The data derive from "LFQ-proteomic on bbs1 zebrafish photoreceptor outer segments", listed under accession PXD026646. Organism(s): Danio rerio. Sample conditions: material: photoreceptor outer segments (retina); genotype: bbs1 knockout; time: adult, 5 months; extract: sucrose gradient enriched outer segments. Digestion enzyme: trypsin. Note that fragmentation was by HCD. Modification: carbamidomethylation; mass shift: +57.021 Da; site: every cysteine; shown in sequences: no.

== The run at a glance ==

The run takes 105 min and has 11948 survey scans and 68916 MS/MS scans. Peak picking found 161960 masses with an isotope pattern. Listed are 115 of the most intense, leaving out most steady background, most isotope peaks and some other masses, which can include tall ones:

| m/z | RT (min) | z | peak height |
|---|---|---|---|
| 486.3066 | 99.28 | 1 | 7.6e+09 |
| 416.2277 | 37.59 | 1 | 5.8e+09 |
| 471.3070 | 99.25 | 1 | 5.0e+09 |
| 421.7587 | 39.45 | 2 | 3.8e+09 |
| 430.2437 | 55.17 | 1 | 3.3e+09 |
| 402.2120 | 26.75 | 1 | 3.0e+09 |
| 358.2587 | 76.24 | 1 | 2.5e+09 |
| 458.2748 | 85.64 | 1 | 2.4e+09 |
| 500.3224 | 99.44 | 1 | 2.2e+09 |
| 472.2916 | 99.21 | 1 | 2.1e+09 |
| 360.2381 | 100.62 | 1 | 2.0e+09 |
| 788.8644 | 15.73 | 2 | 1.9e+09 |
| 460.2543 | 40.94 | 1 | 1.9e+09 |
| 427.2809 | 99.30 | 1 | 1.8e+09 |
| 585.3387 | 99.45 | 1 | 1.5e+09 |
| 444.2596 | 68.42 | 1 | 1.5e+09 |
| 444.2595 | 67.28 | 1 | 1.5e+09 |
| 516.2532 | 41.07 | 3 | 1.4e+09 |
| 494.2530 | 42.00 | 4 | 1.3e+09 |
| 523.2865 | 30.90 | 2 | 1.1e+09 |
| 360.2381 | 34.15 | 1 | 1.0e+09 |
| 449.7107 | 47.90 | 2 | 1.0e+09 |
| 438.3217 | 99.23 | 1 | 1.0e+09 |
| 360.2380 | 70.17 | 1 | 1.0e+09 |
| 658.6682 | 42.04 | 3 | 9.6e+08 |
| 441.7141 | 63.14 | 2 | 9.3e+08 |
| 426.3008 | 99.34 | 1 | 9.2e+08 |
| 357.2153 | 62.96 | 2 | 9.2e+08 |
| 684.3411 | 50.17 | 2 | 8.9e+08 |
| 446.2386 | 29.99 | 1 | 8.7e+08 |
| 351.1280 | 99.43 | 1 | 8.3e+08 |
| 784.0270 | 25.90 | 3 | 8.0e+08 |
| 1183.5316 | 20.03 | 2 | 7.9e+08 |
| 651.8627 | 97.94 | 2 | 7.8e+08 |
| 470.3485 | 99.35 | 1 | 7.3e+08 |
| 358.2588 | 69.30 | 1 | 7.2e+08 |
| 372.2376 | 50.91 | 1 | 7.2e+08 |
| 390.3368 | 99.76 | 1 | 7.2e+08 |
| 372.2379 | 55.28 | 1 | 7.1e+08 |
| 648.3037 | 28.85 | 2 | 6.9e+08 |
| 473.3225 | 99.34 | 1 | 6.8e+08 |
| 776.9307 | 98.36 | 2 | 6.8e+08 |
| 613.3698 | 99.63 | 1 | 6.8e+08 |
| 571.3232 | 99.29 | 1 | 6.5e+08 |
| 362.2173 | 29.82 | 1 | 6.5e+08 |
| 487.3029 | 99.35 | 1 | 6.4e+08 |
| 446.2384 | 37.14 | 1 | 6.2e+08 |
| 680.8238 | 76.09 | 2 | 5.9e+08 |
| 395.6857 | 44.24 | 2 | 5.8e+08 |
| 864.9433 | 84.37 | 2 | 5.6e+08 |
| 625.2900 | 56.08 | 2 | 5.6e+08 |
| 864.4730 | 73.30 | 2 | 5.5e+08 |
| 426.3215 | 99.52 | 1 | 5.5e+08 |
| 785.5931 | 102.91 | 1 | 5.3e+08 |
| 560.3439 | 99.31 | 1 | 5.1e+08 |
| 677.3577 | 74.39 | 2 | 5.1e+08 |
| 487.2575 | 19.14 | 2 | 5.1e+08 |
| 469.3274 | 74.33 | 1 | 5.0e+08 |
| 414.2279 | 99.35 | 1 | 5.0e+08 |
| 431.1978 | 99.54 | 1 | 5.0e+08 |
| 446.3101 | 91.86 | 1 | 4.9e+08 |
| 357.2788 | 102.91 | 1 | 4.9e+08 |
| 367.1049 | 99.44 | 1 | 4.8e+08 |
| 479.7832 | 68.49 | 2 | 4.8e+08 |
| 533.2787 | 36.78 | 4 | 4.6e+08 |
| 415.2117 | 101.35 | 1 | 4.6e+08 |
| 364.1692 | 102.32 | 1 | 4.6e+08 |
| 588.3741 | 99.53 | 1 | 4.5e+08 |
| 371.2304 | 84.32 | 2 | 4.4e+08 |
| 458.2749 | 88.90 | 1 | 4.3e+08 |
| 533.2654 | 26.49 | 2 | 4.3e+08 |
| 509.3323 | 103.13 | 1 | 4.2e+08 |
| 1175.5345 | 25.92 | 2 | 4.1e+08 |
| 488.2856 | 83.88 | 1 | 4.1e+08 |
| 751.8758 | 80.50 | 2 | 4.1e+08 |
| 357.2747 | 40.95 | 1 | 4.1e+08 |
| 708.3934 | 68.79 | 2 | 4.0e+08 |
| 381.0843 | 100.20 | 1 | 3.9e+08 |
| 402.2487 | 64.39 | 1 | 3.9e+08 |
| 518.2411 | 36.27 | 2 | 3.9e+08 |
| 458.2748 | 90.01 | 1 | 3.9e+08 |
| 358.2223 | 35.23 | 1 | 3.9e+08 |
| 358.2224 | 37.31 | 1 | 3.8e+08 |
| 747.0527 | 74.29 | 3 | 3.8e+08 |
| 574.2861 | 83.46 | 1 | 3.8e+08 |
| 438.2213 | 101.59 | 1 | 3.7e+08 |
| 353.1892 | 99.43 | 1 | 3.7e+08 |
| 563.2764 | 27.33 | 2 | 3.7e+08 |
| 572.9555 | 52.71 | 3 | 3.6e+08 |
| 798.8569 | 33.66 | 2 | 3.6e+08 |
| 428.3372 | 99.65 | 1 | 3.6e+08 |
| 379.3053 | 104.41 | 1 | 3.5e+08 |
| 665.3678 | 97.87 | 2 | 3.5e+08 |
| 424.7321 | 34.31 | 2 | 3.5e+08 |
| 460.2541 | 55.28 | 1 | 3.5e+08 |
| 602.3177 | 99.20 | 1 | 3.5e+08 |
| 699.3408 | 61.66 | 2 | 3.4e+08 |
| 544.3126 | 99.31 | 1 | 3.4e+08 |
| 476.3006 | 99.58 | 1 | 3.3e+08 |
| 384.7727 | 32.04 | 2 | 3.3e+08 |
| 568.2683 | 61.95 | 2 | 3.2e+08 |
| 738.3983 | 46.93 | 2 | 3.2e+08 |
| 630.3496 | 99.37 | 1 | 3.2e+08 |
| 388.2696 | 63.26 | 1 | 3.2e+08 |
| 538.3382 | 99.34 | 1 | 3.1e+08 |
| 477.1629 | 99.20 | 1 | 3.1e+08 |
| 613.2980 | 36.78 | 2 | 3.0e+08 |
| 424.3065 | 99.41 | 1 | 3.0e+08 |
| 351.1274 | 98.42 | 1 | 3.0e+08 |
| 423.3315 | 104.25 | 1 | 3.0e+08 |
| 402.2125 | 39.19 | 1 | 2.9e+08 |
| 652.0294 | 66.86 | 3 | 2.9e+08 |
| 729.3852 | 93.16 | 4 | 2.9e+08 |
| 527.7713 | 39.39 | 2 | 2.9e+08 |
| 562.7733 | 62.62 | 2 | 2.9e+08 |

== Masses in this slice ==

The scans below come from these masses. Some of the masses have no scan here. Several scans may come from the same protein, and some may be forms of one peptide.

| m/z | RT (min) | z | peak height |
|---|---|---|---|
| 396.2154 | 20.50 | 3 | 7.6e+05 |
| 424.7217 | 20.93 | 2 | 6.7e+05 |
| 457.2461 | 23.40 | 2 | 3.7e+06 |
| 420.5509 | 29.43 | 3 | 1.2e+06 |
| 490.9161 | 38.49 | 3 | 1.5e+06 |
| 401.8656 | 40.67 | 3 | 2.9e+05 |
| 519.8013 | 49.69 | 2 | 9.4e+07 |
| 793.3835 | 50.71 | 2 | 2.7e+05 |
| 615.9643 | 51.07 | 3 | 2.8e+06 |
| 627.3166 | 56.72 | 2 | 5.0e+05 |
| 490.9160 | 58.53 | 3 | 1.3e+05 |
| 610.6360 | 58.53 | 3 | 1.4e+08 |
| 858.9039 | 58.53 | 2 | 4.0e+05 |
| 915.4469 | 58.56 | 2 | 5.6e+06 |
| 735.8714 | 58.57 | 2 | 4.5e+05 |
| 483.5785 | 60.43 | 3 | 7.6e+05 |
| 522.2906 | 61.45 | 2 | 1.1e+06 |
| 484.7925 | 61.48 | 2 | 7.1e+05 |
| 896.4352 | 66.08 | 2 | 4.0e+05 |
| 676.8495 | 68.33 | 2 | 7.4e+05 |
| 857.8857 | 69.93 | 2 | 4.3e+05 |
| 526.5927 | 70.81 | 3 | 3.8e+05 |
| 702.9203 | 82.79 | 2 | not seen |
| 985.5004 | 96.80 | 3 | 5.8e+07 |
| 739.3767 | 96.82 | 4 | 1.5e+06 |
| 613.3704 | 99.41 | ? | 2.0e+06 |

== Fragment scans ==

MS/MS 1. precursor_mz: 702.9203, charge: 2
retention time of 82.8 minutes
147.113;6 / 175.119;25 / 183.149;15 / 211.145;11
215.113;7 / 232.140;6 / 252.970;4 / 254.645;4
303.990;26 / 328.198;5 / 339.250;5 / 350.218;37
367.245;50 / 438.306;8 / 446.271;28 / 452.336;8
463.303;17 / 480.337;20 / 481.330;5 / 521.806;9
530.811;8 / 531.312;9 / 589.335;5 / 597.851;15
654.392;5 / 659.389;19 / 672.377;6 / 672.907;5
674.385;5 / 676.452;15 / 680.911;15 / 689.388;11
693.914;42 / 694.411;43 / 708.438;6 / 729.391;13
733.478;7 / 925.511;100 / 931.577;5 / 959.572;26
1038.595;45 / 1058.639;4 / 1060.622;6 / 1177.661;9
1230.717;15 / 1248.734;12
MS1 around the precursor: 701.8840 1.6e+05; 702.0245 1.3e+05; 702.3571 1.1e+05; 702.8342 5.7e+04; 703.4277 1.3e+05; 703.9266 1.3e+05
Identified fragments: 175.119 [y1], 232.140 [y2], 446.271 [y4], 729.391 [y7], 925.511 [y9], 1038.595 [y10], 597.851 [y11^2], 654.392 [y12^2], 211.145 [b2], 367.245 [b3], 676.452 [b6], 733.478 [b7], 959.572 [b9], 1060.622 [b10], 530.811 [b10^2], 1230.717 [b12], 215.113 [y2-NH3], 328.198 [y3-NH3], 1177.661 [y11-NH3], 589.335 [y11-NH3^2], 350.218 [b3-NH3], 463.303 [b4-NH3], 521.806 [b10-H2O^2], 183.149 [a2], 339.250 [a3], 931.577 [a9], 693.914 [parent-H2O^2], 694.411 [parent-NH3^2], 531.312 [b10^2 isotope]
Top candidate: PIRIPVGPETLGR
Confidence: almost certain
Protein: ATP synthase subunit beta (atp5f1b, A8WGC6)

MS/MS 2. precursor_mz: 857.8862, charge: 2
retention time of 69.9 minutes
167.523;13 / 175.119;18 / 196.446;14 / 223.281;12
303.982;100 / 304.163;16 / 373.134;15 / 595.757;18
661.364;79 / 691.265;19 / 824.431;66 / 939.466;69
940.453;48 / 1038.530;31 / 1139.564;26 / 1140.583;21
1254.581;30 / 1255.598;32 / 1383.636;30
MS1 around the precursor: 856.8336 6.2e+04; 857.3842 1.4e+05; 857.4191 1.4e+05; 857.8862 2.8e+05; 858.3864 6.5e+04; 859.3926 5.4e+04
Identified fragments: 175.119 [y1], 304.163 [y2], 661.364 [y5], 824.431 [y6], 939.466 [y7], 1038.530 [y8], 1139.564 [y9], 1254.581 [y10], 1383.636 [y11], 373.134 [QED internal]
Top candidate: DSQEDTVDYPFIER picked at isotope +1
Confidence: almost certain
Protein: AMP deaminase (ampd2a, A0A8M1REB8)

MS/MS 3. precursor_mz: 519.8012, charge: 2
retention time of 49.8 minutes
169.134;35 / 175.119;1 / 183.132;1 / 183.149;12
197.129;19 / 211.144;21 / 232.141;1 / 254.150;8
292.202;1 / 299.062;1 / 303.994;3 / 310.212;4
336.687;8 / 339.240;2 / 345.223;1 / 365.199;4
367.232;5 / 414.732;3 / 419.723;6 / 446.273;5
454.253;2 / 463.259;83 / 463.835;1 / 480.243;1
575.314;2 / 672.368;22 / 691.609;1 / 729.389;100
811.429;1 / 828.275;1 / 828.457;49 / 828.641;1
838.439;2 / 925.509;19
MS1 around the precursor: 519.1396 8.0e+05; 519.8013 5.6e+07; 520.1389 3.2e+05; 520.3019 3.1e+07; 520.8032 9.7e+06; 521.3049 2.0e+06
Compared with scan 1, the neutral mass is about 366.24 Da lighter. Shared peaks include that scan's y1, y2, y4, y7 and y9. Moved by the same mass, divided by the ion's charge: that scan's b6 to 310.212 (b3 here), b7 to 367.232 (b4 here), y10 to 672.368 (y6 here), y11^2 to 414.732 (y8^2 here).
Identified fragments: 175.119 [y1], 232.141 [y2], 345.223 [y3], 446.273 [y4], 575.314 [y5], 672.368 [y6], 336.687 [y6^2], 729.389 [y7], 365.199 [y7^2], 828.457 [y8], 414.732 [y8^2], 925.509 [y9], 463.259 [y9^2], 211.144 [b2], 310.212 [b3], 367.232 [b4], 811.429 [y8-NH3], 454.253 [y9-H2O^2], 292.202 [b3-H2O], 183.149 [a2], 339.240 [a4], 169.134 [PV-CO internal], 197.129 [PV internal], 254.150 [PVG internal], 480.243 [PVGPE internal]
Top candidate: IPVGPETLGR
Confidence: almost certain
Protein: ATP synthase subunit beta (atp5f1b, A8WGC6)

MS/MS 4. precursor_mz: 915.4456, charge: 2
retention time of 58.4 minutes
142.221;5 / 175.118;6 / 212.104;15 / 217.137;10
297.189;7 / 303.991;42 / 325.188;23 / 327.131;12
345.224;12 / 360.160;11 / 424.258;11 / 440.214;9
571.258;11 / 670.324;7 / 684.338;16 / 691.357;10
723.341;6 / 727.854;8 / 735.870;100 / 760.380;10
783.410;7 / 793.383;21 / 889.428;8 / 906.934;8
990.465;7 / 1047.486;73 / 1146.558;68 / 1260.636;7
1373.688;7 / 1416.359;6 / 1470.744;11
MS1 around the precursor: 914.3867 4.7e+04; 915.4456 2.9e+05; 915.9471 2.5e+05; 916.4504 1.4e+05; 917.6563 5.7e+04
Identified fragments: 175.118 [y1], 345.224 [y3], 760.380 [y6], 889.428 [y7], 990.465 [y8], 1047.486 [y9], 1146.558 [y10], 1373.688 [y12], 1470.744 [y13], 735.870 [y13^2], 793.383 [y14^2], 360.160 [b3], 571.258 [b5], 684.338 [b6], 783.410 [b7], 217.137 [a2], 906.934 [parent-NH3^2], 212.104 [PN internal], 325.188 [PNI internal], 327.131 [DPN internal], 424.258 [PNIV internal], 440.214 [DPNI internal]
Top candidate: IMDPNIVGTEHYDVAR
Confidence: almost certain
Protein: ATP synthase subunit beta (atp5f1b, A8WGC6)

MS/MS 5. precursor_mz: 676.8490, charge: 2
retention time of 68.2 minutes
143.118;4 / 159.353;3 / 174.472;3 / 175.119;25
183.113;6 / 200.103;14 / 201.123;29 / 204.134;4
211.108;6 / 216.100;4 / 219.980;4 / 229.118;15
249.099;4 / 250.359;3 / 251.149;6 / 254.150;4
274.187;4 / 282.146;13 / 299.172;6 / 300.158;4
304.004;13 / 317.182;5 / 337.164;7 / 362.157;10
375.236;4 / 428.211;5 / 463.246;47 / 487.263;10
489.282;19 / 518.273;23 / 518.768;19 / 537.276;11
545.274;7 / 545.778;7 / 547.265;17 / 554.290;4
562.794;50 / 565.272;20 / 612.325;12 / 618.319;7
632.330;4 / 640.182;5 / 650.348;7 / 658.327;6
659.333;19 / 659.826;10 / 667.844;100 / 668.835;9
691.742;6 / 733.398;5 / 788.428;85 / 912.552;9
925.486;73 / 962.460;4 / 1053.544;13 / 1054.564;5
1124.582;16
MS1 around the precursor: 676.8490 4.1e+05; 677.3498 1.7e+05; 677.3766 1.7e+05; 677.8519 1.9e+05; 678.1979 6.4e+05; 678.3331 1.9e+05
Identified fragments: 175.119 [y1], 274.187 [y2], 375.236 [y3], 489.282 [y4], 618.319 [y5], 788.428 [y7], 925.486 [y8], 463.246 [y8^2], 1053.544 [y9], 1124.582 [y10], 562.794 [y10^2], 612.325 [y11^2], 229.118 [b2], 300.158 [b3], 428.211 [b4], 565.272 [b5], 518.273 [y9-H2O^2], 518.768 [y9-NH3^2], 211.108 [b2-H2O], 282.146 [b3-H2O], 547.265 [b5-H2O], 201.123 [a2], 537.276 [a5], 667.844 [parent-H2O^2], 200.103 [AQ internal], 216.100 [NT internal], 251.149 [HL internal], 299.172 [VAQ internal], 337.164 [AQH internal]
Top candidate: EVAQHLGENTVR
Confidence: almost certain
Protein: ATP synthase subunit beta (atp5f1b, A8WGC6)

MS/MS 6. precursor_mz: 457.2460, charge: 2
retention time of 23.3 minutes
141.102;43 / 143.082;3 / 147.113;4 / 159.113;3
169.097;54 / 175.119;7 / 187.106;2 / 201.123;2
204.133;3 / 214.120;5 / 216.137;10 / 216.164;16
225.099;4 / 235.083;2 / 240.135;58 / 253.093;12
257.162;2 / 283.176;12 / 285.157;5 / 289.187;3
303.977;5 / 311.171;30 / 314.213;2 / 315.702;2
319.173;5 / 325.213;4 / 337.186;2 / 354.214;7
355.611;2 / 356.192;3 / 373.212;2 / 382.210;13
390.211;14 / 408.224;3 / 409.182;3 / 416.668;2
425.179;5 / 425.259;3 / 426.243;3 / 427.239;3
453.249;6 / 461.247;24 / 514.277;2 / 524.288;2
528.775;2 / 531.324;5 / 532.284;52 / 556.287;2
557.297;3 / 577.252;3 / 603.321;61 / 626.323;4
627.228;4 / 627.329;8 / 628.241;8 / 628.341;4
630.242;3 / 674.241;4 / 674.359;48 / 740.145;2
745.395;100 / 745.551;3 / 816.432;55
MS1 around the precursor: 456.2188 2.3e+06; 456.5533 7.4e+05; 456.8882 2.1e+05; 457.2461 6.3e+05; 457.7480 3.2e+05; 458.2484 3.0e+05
Identified fragments: 175.119 [y1], 319.173 [y3], 390.211 [y4], 461.247 [y5], 532.284 [y6], 603.321 [y7], 674.359 [y8], 745.395 [y9], 816.432 [y10], 169.097 [b2], 240.135 [b3], 311.171 [b4], 382.210 [b5], 453.249 [b6], 524.288 [b7], 514.277 [y6-H2O], 141.102 [a2], 283.176 [a4], 354.214 [a5], 143.082 [AA internal], 214.120 [AAA internal], 285.157 [AAAA internal]
Top candidate: PAAAAAAASGR
Confidence: almost certain
Protein: ATP synthase subunit beta (atp5f1b, A8WGC6)

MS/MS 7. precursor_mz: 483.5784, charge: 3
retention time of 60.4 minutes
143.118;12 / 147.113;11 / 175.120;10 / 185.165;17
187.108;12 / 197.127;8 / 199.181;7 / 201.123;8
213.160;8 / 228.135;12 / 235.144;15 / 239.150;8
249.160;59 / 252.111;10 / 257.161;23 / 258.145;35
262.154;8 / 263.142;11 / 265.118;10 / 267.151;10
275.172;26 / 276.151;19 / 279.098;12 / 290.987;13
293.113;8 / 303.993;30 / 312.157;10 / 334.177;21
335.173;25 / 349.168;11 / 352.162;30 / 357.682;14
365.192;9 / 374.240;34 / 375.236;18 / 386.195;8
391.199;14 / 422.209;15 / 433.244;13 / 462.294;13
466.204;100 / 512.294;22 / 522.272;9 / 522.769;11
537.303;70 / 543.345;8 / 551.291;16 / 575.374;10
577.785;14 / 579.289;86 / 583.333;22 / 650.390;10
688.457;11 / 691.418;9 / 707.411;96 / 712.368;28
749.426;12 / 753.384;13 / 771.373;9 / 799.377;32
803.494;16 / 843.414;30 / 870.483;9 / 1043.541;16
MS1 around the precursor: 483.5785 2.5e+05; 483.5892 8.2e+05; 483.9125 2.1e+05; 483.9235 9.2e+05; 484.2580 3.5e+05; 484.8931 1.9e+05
Identified fragments: 175.120 [y1], 262.154 [y2], 375.236 [y3], 512.294 [y4], 583.333 [y5], 712.368 [y6], 843.414 [y7], 422.209 [y7^2], 1043.541 [y9], 522.272 [y9^2], 577.785 [y10-H2O^2], 249.160 [a2]
Top candidate: LYESLMEAHLSR
Confidence: almost certain
Protein: Protein MIX23 (mix23, Q6PBK1)

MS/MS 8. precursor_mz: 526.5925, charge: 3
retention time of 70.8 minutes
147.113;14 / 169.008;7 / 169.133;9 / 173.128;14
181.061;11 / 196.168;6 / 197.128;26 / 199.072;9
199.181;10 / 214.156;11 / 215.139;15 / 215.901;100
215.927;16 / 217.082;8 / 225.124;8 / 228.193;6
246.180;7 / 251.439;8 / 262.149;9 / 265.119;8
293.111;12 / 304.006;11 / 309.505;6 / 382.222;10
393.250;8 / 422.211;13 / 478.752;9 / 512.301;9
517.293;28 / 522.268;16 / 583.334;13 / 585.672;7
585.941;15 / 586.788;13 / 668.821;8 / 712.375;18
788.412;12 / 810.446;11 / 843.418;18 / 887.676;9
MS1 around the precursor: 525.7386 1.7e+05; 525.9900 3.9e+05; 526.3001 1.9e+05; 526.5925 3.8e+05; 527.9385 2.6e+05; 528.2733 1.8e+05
Compared with scan 7, this peptide measures about 129.04 Da heavier. The peaks in common include that scan's y2, y4, y5, y6, y7, y7^2 and y9^2.
Identified fragments: 262.149 [y2], 512.301 [y4], 583.334 [y5], 712.375 [y6], 843.418 [y7], 422.211 [y7^2], 478.752 [y8^2], 522.268 [y9^2], 586.788 [y10^2], 225.124 [b2-H2O], 215.139 [a2]
Top candidate: ELYESLMEAHLSR
Confidence: almost certain
Protein: Protein MIX23 (mix23, Q6PBK1)

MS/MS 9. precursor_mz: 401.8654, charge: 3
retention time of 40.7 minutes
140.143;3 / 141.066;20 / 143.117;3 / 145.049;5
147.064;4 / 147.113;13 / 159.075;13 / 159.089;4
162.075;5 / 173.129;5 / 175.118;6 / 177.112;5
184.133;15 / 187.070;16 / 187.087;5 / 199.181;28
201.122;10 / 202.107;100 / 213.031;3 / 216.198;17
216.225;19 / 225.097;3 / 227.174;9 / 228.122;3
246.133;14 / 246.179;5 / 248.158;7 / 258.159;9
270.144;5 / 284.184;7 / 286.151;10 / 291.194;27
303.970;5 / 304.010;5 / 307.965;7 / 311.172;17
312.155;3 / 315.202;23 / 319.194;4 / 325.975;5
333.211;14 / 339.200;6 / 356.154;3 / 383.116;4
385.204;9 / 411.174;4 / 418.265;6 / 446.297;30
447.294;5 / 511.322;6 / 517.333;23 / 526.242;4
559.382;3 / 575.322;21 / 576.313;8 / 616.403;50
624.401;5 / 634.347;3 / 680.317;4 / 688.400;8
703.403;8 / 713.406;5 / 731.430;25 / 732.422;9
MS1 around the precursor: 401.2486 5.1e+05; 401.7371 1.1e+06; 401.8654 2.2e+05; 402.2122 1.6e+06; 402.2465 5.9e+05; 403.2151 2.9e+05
Identified fragments: 147.113 [y1], 248.158 [y2], 526.242 [y4], 312.155 [y5^2], 680.317 [y6], 225.097 [b2], 411.174 [b3], 159.089 [immonium W]
Top candidate: SHWLGPDYTK
Confidence: highly likely
Protein: AMP deaminase (ampd2a, A0A8M1REB8)

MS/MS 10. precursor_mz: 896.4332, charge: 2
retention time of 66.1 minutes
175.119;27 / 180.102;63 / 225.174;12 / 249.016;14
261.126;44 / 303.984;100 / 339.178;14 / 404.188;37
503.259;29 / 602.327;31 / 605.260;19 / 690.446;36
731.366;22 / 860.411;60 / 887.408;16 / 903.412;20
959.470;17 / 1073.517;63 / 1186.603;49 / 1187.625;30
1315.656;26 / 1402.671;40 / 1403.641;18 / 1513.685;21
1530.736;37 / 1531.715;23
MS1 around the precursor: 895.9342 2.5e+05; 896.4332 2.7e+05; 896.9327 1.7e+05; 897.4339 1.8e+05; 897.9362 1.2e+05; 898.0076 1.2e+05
Identified fragments: 175.119 [y1], 404.188 [y3], 503.259 [y4], 602.327 [y5], 731.366 [y6], 860.411 [y7], 959.470 [y8], 1073.517 [y9], 1186.603 [y10], 1315.656 [y11], 1402.671 [y12], 1530.736 [y13], 261.126 [b2], 605.260 [b5], 887.408 [parent-NH3^2]
Top candidate: LM[Oxidation]QSELNVEEVVNDR picked at isotope +1
Confidence: almost certain
Protein: Protein MIX23 (mix23, Q6PBK1)

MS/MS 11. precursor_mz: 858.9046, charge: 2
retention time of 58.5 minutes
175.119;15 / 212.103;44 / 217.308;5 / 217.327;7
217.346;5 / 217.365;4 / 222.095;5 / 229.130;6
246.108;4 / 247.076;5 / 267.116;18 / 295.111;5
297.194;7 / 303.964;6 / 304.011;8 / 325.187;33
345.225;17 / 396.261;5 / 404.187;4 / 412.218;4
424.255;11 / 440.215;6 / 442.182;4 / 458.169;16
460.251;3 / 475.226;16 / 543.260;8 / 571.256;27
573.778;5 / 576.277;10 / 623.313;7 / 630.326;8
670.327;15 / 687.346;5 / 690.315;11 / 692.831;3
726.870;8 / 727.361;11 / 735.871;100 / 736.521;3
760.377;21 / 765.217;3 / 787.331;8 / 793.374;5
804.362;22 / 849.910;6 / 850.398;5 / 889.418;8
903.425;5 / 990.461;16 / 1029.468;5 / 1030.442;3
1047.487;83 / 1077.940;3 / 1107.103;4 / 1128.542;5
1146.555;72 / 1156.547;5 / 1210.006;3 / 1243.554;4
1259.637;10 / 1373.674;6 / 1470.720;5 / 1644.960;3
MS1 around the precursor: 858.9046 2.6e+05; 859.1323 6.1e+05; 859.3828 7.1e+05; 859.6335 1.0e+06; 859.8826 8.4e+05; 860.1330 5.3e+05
Compared with scan 4, the neutral mass is about 113.08 Da lighter. The two peak together, so the shorter may have broken off the longer in the ion source. The peaks in common include that scan's y7, y8, y9, y10, y12, y13, y13^2 and y14^2. Shifted by that mass: that scan's b3 to 247.076 (b2 here), b5 to 458.169 (b4 here), b6 to 571.256 (b5 here), b7 to 670.327 (b6 here).
Identified fragments: 175.119 [y1], 345.225 [y3], 460.251 [y4], 623.313 [y5], 760.377 [y6], 889.418 [y7], 990.461 [y8], 1047.487 [y9], 1146.555 [y10], 573.778 [y10^2], 1259.637 [y11], 630.326 [y11^2], 1373.674 [y12], 687.346 [y12^2], 1470.720 [y13], 735.871 [y13^2], 793.374 [y14^2], 247.076 [b2], 458.169 [b4], 571.256 [b5], 670.327 [b6], 229.130 [y2-NH3], 1029.468 [y9-H2O], 1030.442 [y9-NH3], 1128.542 [y10-H2O], 726.870 [y13-H2O^2], 727.361 [y13-NH3^2], 543.260 [a5], 849.910 [parent-H2O^2], 850.398 [parent-NH3^2], 212.103 [PN internal], 325.187 [PNI internal], 424.255 [PNIV internal], 440.215 [DPNI internal]
Top candidate: MDPNIVGTEHYDVAR
Confidence: almost certain
Protein: ATP synthase subunit beta (atp5f1b, A8WGC6)

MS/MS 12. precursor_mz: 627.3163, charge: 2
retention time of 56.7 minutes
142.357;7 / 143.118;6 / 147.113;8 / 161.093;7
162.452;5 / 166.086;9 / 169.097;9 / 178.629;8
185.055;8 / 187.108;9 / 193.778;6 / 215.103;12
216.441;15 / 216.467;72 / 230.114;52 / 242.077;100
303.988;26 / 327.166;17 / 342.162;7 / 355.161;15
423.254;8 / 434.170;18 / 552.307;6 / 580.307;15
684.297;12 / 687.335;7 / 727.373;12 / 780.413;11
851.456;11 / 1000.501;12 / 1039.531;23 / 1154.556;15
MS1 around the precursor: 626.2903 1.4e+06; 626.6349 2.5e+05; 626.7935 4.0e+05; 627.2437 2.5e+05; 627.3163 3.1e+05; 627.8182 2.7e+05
Identified fragments: 147.113 [y1], 423.254 [y3], 552.307 [y4], 780.413 [y6], 851.456 [y7], 1039.531 [y9], 1154.556 [y10], 215.103 [b2], 187.108 [a2]
Top candidate: VDSTADLEYLK
Confidence: almost certain
Protein: AMP deaminase (ampd2a, A0A8M1REB8)

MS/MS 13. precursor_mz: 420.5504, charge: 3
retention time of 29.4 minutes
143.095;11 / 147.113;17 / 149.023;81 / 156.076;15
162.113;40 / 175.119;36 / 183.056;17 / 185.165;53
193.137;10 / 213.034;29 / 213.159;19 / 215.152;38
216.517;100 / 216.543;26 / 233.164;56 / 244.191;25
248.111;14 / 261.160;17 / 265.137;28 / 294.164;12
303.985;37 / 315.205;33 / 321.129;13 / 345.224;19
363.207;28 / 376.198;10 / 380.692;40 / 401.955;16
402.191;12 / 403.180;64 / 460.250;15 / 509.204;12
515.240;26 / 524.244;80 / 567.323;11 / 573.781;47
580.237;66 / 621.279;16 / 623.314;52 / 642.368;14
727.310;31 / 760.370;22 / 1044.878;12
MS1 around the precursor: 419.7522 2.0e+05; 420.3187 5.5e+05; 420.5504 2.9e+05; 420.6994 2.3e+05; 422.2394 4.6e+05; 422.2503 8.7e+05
Compared with scan 11, the neutral mass is about 457.17 Da lighter. Shared peaks include scan 11's y1, y3, y4, y5, y6 and y10^2. Shifted by that mass: scan 11's b6 to 213.159 (b2 here).
Identified fragments: 175.119 [y1], 345.224 [y3], 460.250 [y4], 623.314 [y5], 760.370 [y6], 380.692 [y6^2], 524.244 [y9^2], 573.781 [y10^2], 213.159 [b2], 515.240 [y9-H2O^2], 185.165 [a2]
Top candidate: IVGTEHYDVAR
Confidence: almost certain
Protein: ATP synthase subunit beta (atp5f1b, A8WGC6)

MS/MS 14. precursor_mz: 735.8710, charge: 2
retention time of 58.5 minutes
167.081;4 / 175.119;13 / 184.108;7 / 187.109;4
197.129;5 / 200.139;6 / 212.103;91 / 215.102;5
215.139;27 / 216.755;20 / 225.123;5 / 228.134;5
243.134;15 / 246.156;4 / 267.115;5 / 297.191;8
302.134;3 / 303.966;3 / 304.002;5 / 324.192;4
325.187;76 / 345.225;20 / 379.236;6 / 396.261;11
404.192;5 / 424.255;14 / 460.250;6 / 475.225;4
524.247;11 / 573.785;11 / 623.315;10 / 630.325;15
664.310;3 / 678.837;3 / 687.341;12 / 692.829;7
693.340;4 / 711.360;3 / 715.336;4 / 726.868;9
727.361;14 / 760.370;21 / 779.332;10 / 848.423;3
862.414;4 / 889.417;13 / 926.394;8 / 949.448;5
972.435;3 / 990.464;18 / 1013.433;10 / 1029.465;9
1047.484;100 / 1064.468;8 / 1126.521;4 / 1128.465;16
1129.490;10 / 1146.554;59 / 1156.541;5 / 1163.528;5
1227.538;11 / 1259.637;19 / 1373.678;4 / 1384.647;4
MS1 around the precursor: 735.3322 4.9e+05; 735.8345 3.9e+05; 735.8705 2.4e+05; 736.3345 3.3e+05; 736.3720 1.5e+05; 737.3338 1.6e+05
Against scan 13, the neutral mass is about 211.10 Da heavier. Shared peaks include that scan's y1, y3, y4, y5, y6, y9^2 and y10^2. Moved by the same mass: that scan's b2 to 424.255 (b4 here).
Identified fragments: 175.119 [y1], 246.156 [y2], 345.225 [y3], 460.250 [y4], 623.315 [y5], 760.370 [y6], 889.417 [y7], 990.464 [y8], 1047.484 [y9], 524.247 [y9^2], 1146.554 [y10], 573.785 [y10^2], 1259.637 [y11], 630.325 [y11^2], 1373.678 [y12], 687.341 [y12^2], 212.103 [b2], 325.187 [b3], 424.255 [b4], 711.360 [b7], 848.423 [b8], 1126.521 [b10], 1029.465 [y9-H2O], 678.837 [y12-NH3^2], 184.108 [a2], 297.191 [a3], 396.261 [a4], 726.868 [parent-H2O^2], 727.361 [parent-NH3^2], 187.109 [DV-CO internal], 200.139 [NI-CO internal], 215.102 [DV internal], 228.134 [NI internal]
Top candidate: PNIVGTEHYDVAR
Confidence: almost certain
Protein: ATP synthase subunit beta (atp5f1b, A8WGC6)

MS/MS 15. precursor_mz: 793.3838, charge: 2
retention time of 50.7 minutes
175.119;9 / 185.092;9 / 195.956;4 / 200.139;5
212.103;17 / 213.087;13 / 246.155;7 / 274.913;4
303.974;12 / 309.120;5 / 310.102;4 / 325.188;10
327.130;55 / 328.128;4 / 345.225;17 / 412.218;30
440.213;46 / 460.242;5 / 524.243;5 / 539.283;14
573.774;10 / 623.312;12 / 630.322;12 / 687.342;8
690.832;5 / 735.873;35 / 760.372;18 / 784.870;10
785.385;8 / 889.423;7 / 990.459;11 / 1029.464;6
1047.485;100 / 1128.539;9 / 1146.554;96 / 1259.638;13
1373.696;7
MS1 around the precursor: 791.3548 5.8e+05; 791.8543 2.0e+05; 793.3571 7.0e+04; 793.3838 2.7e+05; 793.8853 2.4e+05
Against scan 14, this peptide measures about 115.03 Da heavier. Shared peaks include that scan's y9, y9^2, y10, y10^2, y11, y11^2, y12 and y12^2. Shifted by that mass: that scan's b2 to 327.130 (b3 here), b3 to 440.213 (b4 here), b4 to 539.283 (b5 here).
Identified fragments: 175.119 [y1], 246.155 [y2], 345.225 [y3], 623.312 [y5], 760.372 [y6], 889.423 [y7], 990.459 [y8], 1047.485 [y9], 524.243 [y9^2], 1146.554 [y10], 573.774 [y10^2], 1259.638 [y11], 630.322 [y11^2], 1373.696 [y12], 687.342 [y12^2], 735.873 [y13^2], 213.087 [b2], 327.130 [b3], 440.213 [b4], 539.283 [b5], 1029.464 [y9-H2O], 1128.539 [y10-H2O], 309.120 [b3-H2O], 310.102 [b3-NH3], 185.092 [a2], 412.218 [a4], 784.870 [parent-NH3^2], 212.103 [PN internal], 325.188 [PNI internal]
Top candidate: DPNIVGTEHYDVAR
Confidence: almost certain
Protein: ATP synthase subunit beta (atp5f1b, A8WGC6)

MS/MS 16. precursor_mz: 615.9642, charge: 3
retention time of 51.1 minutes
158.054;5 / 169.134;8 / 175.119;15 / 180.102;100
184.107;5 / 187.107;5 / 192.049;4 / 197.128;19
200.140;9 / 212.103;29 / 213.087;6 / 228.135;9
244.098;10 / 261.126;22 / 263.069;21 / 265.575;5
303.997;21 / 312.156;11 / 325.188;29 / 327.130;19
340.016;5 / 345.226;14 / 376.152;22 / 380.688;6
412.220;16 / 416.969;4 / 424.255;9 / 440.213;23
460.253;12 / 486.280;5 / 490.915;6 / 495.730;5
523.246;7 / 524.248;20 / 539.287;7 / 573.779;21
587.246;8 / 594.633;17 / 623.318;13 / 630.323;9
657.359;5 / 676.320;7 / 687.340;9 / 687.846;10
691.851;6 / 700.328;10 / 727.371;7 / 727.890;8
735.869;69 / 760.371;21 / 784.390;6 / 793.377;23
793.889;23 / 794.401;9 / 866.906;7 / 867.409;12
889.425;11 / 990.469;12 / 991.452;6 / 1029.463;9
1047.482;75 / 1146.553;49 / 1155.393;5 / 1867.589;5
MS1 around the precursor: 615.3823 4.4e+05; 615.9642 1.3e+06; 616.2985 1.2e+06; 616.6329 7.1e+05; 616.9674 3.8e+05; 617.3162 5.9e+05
Compared with scan 4, the neutral mass is about 15.99 Da heavier. Recurring here: that scan's y3, y6, y7, y8, y9, y10, y13^2 and y14^2. Moved by the same mass: that scan's b3 to 376.152, b5 to 587.246, b6 to 700.328.
Identified fragments: 175.119 [y1], 345.226 [y3], 460.253 [y4], 623.318 [y5], 312.156 [y5^2], 760.371 [y6], 380.688 [y6^2], 889.425 [y7], 990.469 [y8], 495.730 [y8^2], 1047.482 [y9], 524.248 [y9^2], 1146.553 [y10], 573.779 [y10^2], 630.323 [y11^2], 687.340 [y12^2], 735.869 [y13^2], 490.915 [y13^3], 793.377 [y14^2], 866.906 [y15^2], 261.126 [b2], 376.152 [b3], 587.246 [b5], 700.328 [b6], 1029.463 [y9-H2O], 727.371 [y13-NH3^2], 784.390 [y14-H2O^2], 197.128 [b2-CH4SO], 523.246 [b5-CH4SO], 594.633 [parent-CH4SO^3], 184.107 [PN-CO internal], 200.140 [NI-CO internal], 212.103 [PN internal], 213.087 [DP internal], 228.135 [NI internal], 263.069 [M[Oxidation]D internal], 325.188 [PNI internal], 327.130 [DPN internal], 424.255 [PNIV internal], 440.213 [DPNI internal], 687.846 [y12^2 isotope], 867.409 [y15^2 isotope]
Top candidate: IM[Oxidation]DPNIVGTEHYDVAR
Confidence: almost certain
Protein: ATP synthase subunit beta (atp5f1b, A8WGC6)

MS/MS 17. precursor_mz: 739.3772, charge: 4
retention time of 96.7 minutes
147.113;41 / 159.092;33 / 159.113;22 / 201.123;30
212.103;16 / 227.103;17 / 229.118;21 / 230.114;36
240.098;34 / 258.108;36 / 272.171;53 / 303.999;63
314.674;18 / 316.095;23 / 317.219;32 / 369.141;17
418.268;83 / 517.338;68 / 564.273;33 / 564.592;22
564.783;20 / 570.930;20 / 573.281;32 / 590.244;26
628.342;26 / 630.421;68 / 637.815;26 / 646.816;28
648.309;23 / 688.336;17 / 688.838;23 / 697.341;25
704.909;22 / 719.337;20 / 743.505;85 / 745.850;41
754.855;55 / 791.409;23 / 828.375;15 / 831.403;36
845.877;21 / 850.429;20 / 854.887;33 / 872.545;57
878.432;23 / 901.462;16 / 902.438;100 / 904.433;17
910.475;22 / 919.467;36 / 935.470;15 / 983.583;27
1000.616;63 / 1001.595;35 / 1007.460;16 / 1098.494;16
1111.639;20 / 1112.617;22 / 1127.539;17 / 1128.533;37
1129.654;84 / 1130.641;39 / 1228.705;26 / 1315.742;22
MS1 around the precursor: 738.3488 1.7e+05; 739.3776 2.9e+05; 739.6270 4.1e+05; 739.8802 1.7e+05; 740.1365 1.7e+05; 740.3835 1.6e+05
Identified fragments: 147.113 [y1], 317.219 [y3], 159.113 [y3^2], 418.268 [y4], 517.338 [y5], 630.421 [y6], 743.505 [y7], 872.545 [y8], 1000.616 [y9], 1129.654 [y10], 1228.705 [y11], 1315.742 [y12], 230.114 [b2], 919.467 [b9], 573.281 [b11^2], 646.816 [b12^2], 697.341 [b13^2], 754.855 [b14^2], 201.123 [y4-NH3^2], 983.583 [y9-NH3], 1111.639 [y10-H2O], 1112.617 [y10-NH3], 212.103 [b2-H2O], 831.403 [b8-NH3], 901.462 [b9-H2O], 902.438 [b9-NH3], 1127.539 [b11-H2O], 1128.533 [b11-NH3], 564.273 [b11-H2O^2], 637.815 [b12-H2O^2], 688.336 [b13-H2O^2], 688.838 [b13-NH3^2], 745.850 [b14-H2O^2], 854.887 [b16-H2O^2], 904.433 [b17-H2O^2], 227.103 [PE internal], 229.118 [VE internal], 240.098 [EQ-H2O internal], 258.108 [EQ internal], 590.244 [PEFTD internal]
Top candidate: QTAPIHAEAPEFTDMSVEQEILVTGIK
Confidence: almost certain
Protein: ATP synthase subunit beta (atp5f1b, A8WGC6)

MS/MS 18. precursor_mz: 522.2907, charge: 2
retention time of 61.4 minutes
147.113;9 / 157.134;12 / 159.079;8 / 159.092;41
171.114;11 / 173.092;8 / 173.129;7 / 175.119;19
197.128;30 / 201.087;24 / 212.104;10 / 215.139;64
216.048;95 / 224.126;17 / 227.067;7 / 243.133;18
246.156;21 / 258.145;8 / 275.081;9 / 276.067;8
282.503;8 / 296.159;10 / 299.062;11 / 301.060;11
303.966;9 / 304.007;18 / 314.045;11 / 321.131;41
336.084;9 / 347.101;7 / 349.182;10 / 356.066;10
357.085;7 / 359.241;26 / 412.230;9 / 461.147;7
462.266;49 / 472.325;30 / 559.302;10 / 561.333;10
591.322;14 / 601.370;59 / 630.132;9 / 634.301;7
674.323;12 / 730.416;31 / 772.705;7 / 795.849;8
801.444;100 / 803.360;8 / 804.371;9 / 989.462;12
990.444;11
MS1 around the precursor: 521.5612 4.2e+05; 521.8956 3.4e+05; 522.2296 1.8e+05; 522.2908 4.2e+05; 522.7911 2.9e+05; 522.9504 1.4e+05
Identified fragments: 175.119 [y1], 246.156 [y2], 359.241 [y3], 472.325 [y4], 601.370 [y5], 730.416 [y6], 801.444 [y7], 243.133 [b2], 296.159 [b3-H2O], 215.139 [a2]
Top candidate: EIAEELLAR
Confidence: almost certain
Protein: AMP deaminase (ampd2a, A0A8M1REB8)
Likely also present: NCDALWEDFHQK (3+, m/z 521.56): 147.113 [y1], 275.081 [b2], 412.230 [y3], 461.147 [b4], 559.302 [y4], 674.323 [y5]

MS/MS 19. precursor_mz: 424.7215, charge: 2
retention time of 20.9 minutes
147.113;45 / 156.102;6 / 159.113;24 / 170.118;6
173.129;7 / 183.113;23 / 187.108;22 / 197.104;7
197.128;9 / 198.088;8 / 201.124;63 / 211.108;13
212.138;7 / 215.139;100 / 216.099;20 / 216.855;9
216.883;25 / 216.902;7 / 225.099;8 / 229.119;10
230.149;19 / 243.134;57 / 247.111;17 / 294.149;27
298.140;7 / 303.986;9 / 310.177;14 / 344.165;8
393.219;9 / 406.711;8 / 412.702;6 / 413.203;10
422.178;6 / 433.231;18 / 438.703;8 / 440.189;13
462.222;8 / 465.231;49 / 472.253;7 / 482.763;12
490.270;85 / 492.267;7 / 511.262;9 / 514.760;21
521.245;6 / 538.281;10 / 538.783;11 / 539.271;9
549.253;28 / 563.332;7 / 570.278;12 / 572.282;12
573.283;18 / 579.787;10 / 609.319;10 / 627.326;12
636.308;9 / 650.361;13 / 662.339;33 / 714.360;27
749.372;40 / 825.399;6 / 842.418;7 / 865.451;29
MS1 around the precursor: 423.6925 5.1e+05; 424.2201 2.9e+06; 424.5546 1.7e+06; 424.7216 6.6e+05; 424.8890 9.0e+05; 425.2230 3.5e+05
Identified fragments: 147.113 [y1], 462.222 [y4], 549.253 [y5], 662.339 [y6], 749.372 [y7], 187.108 [b2], 573.283 [b6], 159.113 [a2]
Top candidate: VSISGEEK
Confidence: almost certain
Protein: AMP deaminase (ampd2a, A0A8M1REB8)
Likely also present: IEVSQSHPVM[Oxidation]K (3+, m/z 424.22): 243.134 [b2], 294.149 [y2], 393.219 [y3], 490.270 [y4], 627.326 [y5], 714.360 [y6], 842.418 [y7]

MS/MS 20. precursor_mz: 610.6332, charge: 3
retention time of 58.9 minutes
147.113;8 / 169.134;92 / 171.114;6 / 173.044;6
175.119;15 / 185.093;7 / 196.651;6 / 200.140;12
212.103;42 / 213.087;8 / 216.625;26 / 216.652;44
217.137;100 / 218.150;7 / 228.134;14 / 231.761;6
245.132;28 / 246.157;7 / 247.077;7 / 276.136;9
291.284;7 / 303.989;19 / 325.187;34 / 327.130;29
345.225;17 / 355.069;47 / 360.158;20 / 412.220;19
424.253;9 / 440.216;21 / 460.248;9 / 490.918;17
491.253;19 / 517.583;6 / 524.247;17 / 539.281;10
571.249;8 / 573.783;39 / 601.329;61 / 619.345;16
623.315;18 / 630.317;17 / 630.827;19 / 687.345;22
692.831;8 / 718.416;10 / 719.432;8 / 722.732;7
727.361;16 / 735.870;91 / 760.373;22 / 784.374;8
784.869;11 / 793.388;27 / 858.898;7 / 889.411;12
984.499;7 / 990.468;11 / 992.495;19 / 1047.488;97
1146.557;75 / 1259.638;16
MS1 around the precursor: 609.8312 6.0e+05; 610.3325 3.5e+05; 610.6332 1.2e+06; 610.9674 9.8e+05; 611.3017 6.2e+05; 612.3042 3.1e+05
Same neutral mass as scan 4, at another charge and at about the same time. Shared peaks include scan 4's y3, y6, y7, y8, y9, y10, y13^2 and y14^2.
Identified fragments: 175.119 [y1], 246.157 [y2], 345.225 [y3], 460.248 [y4], 623.315 [y5], 760.373 [y6], 889.411 [y7], 990.468 [y8], 1047.488 [y9], 524.247 [y9^2], 1146.557 [y10], 573.783 [y10^2], 1259.638 [y11], 630.317 [y11^2], 687.345 [y12^2], 735.870 [y13^2], 490.918 [y13^3], 793.388 [y14^2], 858.898 [y15^2], 245.132 [b2], 360.158 [b3], 571.249 [b5], 727.361 [y13-NH3^2], 784.869 [y14-NH3^2], 217.137 [a2], 171.114 [VA internal], 185.093 [DP-CO internal], 200.140 [NI-CO internal], 212.103 [PN internal], 213.087 [DP internal], 228.134 [NI internal], 247.077 [MD internal], 325.187 [PNI internal], 327.130 [DPN internal], 424.253 [PNIV internal], 440.216 [DPNI internal], 491.253 [y13^3 isotope]
Top candidate: IMDPNIVGTEHYDVAR
Confidence: almost certain
Protein: ATP synthase subunit beta (atp5f1b, A8WGC6)

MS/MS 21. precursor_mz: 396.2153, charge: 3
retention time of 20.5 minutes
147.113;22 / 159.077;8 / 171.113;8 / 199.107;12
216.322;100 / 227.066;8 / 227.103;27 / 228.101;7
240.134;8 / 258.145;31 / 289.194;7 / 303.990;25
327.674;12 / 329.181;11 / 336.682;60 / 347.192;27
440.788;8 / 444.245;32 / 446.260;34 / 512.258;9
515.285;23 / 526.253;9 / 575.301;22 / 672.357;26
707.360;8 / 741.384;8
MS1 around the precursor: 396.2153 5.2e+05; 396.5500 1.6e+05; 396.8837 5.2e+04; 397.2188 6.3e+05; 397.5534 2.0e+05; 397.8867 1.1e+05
Identified fragments: 147.113 [y1], 347.192 [y3], 575.301 [y5], 672.357 [y6], 336.682 [y6^2], 515.285 [b5], 258.145 [b5^2], 329.181 [y3-H2O], 327.674 [y6-H2O^2], 512.258 [b10-NH3^2], 159.077 [SA internal], 526.253 [PVEEA internal]
Top candidate: DSALKPVEEAK
Confidence: highly likely
Protein: Uncharacterized protein fam83ha (fam83ha, A0AC58H322)

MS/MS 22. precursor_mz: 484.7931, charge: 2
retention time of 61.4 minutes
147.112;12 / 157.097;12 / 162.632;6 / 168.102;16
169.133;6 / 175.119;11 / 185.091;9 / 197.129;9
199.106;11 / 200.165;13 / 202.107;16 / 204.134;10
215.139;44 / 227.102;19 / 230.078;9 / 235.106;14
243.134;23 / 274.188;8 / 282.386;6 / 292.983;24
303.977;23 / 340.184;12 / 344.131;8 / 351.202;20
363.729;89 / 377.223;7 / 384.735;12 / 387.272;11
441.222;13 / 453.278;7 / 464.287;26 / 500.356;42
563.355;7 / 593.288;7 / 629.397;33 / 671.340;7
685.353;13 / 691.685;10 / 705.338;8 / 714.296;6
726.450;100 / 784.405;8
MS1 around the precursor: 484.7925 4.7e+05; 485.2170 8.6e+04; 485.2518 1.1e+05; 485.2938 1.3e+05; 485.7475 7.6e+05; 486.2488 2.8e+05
Identified fragments: 175.119 [y1], 274.188 [y2], 387.272 [y3], 500.356 [y4], 629.397 [y5], 726.450 [y6], 363.729 [y6^2], 243.134 [b2], 340.184 [b3], 215.139 [a2], 199.106 [EP-CO internal], 227.102 [EP internal]
Top candidate: LEPEILVR
Confidence: almost certain
Protein: AMP deaminase (ampd2a, A0A8M1REB8)

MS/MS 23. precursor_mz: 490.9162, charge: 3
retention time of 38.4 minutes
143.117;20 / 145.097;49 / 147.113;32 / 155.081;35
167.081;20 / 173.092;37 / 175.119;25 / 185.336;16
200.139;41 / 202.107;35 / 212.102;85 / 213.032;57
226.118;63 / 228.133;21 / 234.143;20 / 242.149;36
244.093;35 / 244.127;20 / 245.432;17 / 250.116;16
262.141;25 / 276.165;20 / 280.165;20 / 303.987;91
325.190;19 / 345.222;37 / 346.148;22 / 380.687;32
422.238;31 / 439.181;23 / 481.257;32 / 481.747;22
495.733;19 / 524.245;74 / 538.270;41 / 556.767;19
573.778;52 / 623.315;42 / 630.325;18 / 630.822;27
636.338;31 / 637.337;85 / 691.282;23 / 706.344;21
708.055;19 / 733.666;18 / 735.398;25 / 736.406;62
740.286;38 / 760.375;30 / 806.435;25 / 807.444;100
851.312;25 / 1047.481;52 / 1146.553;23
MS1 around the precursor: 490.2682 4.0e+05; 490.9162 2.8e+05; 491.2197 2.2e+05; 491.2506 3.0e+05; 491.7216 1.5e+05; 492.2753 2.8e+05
The same neutral mass as scan 14, in a different charge state, but 20 min earlier. Shared peaks include that scan's y3, y5, y6, y9, y9^2, y10, y10^2 and y11^2.
Identified fragments: 175.119 [y1], 345.222 [y3], 623.315 [y5], 760.375 [y6], 380.687 [y6^2], 495.733 [y8^2], 1047.481 [y9], 524.245 [y9^2], 1146.553 [y10], 573.778 [y10^2], 630.325 [y11^2], 212.102 [b2], 325.190 [b3], 630.822 [y11^2 isotope]
Top candidate: PNIVGTEHYDVAR
Confidence: almost certain
Protein: ATP synthase subunit beta (atp5f1b, A8WGC6)

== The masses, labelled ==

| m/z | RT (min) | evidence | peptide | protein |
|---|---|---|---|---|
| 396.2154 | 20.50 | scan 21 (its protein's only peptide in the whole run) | DSALKPVEEAK | fam83ha (rests on one peptide) |
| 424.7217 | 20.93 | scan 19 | VSISGEEK | ampd2a |
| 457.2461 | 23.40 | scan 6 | PAAAAAAASGR | atp5f1b |
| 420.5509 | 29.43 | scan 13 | IVGTEHYDVAR | atp5f1b |
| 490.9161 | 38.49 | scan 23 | PNIVGTEHYDVAR | atp5f1b |
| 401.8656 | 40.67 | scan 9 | SHWLGPDYTK | ampd2a |
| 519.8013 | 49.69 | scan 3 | IPVGPETLGR | atp5f1b |
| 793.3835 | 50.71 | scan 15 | DPNIVGTEHYDVAR | atp5f1b |
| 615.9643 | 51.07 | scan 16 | IM[Oxidation]DPNIVGTEHYDVAR | atp5f1b |
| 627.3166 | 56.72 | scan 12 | VDSTADLEYLK | ampd2a |
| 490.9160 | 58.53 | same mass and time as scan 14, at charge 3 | PNIVGTEHYDVAR | atp5f1b |
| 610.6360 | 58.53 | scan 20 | IMDPNIVGTEHYDVAR | atp5f1b |
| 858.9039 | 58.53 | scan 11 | MDPNIVGTEHYDVAR | atp5f1b |
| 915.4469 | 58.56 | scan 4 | IMDPNIVGTEHYDVAR | atp5f1b |
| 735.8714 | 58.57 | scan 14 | PNIVGTEHYDVAR | atp5f1b |
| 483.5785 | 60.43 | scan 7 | LYESLMEAHLSR | mix23 |
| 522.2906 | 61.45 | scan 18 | EIAEELLAR | ampd2a |
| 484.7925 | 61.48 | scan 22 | LEPEILVR | ampd2a |
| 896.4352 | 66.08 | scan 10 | LM[Oxidation]QSELNVEEVVNDR picked at isotope +1 | mix23 |
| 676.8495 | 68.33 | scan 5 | EVAQHLGENTVR | atp5f1b |
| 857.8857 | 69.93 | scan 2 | DSQEDTVDYPFIER picked at isotope +1 | ampd2a |
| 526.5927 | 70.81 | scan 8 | ELYESLMEAHLSR | mix23 |
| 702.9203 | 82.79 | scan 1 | PIRIPVGPETLGR | atp5f1b |
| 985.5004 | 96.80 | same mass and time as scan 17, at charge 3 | QTAPIHAEAPEFTDMSVEQEILVTGIK | atp5f1b |
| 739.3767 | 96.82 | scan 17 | QTAPIHAEAPEFTDMSVEQEILVTGIK | atp5f1b |
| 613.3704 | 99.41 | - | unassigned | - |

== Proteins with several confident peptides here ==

- Scans 1, 3, 4, 5, 6, 11, 13, 14, 15, 16, 17, 20 and 23: 10 peptides of ATP synthase subunit beta (atp5f1b, A8WGC6). These scans cover residues 41-51, 87-98, 120-132, 151-177 and 396-411 of its 517 residues.
- Scans 2, 9, 12, 18, 19 and 22: 6 peptides of AMP deaminase (ampd2a, A0A8M1REB8). These scans cover residues 70-78, 118-125, 133-157, 168-175 and 756-765 of its 823 residues.
- Scans 7, 8 and 10: 3 peptides of Protein MIX23 (mix23, Q6PBK1). These scans cover residues 55-67 and 111-125 of its 144 residues.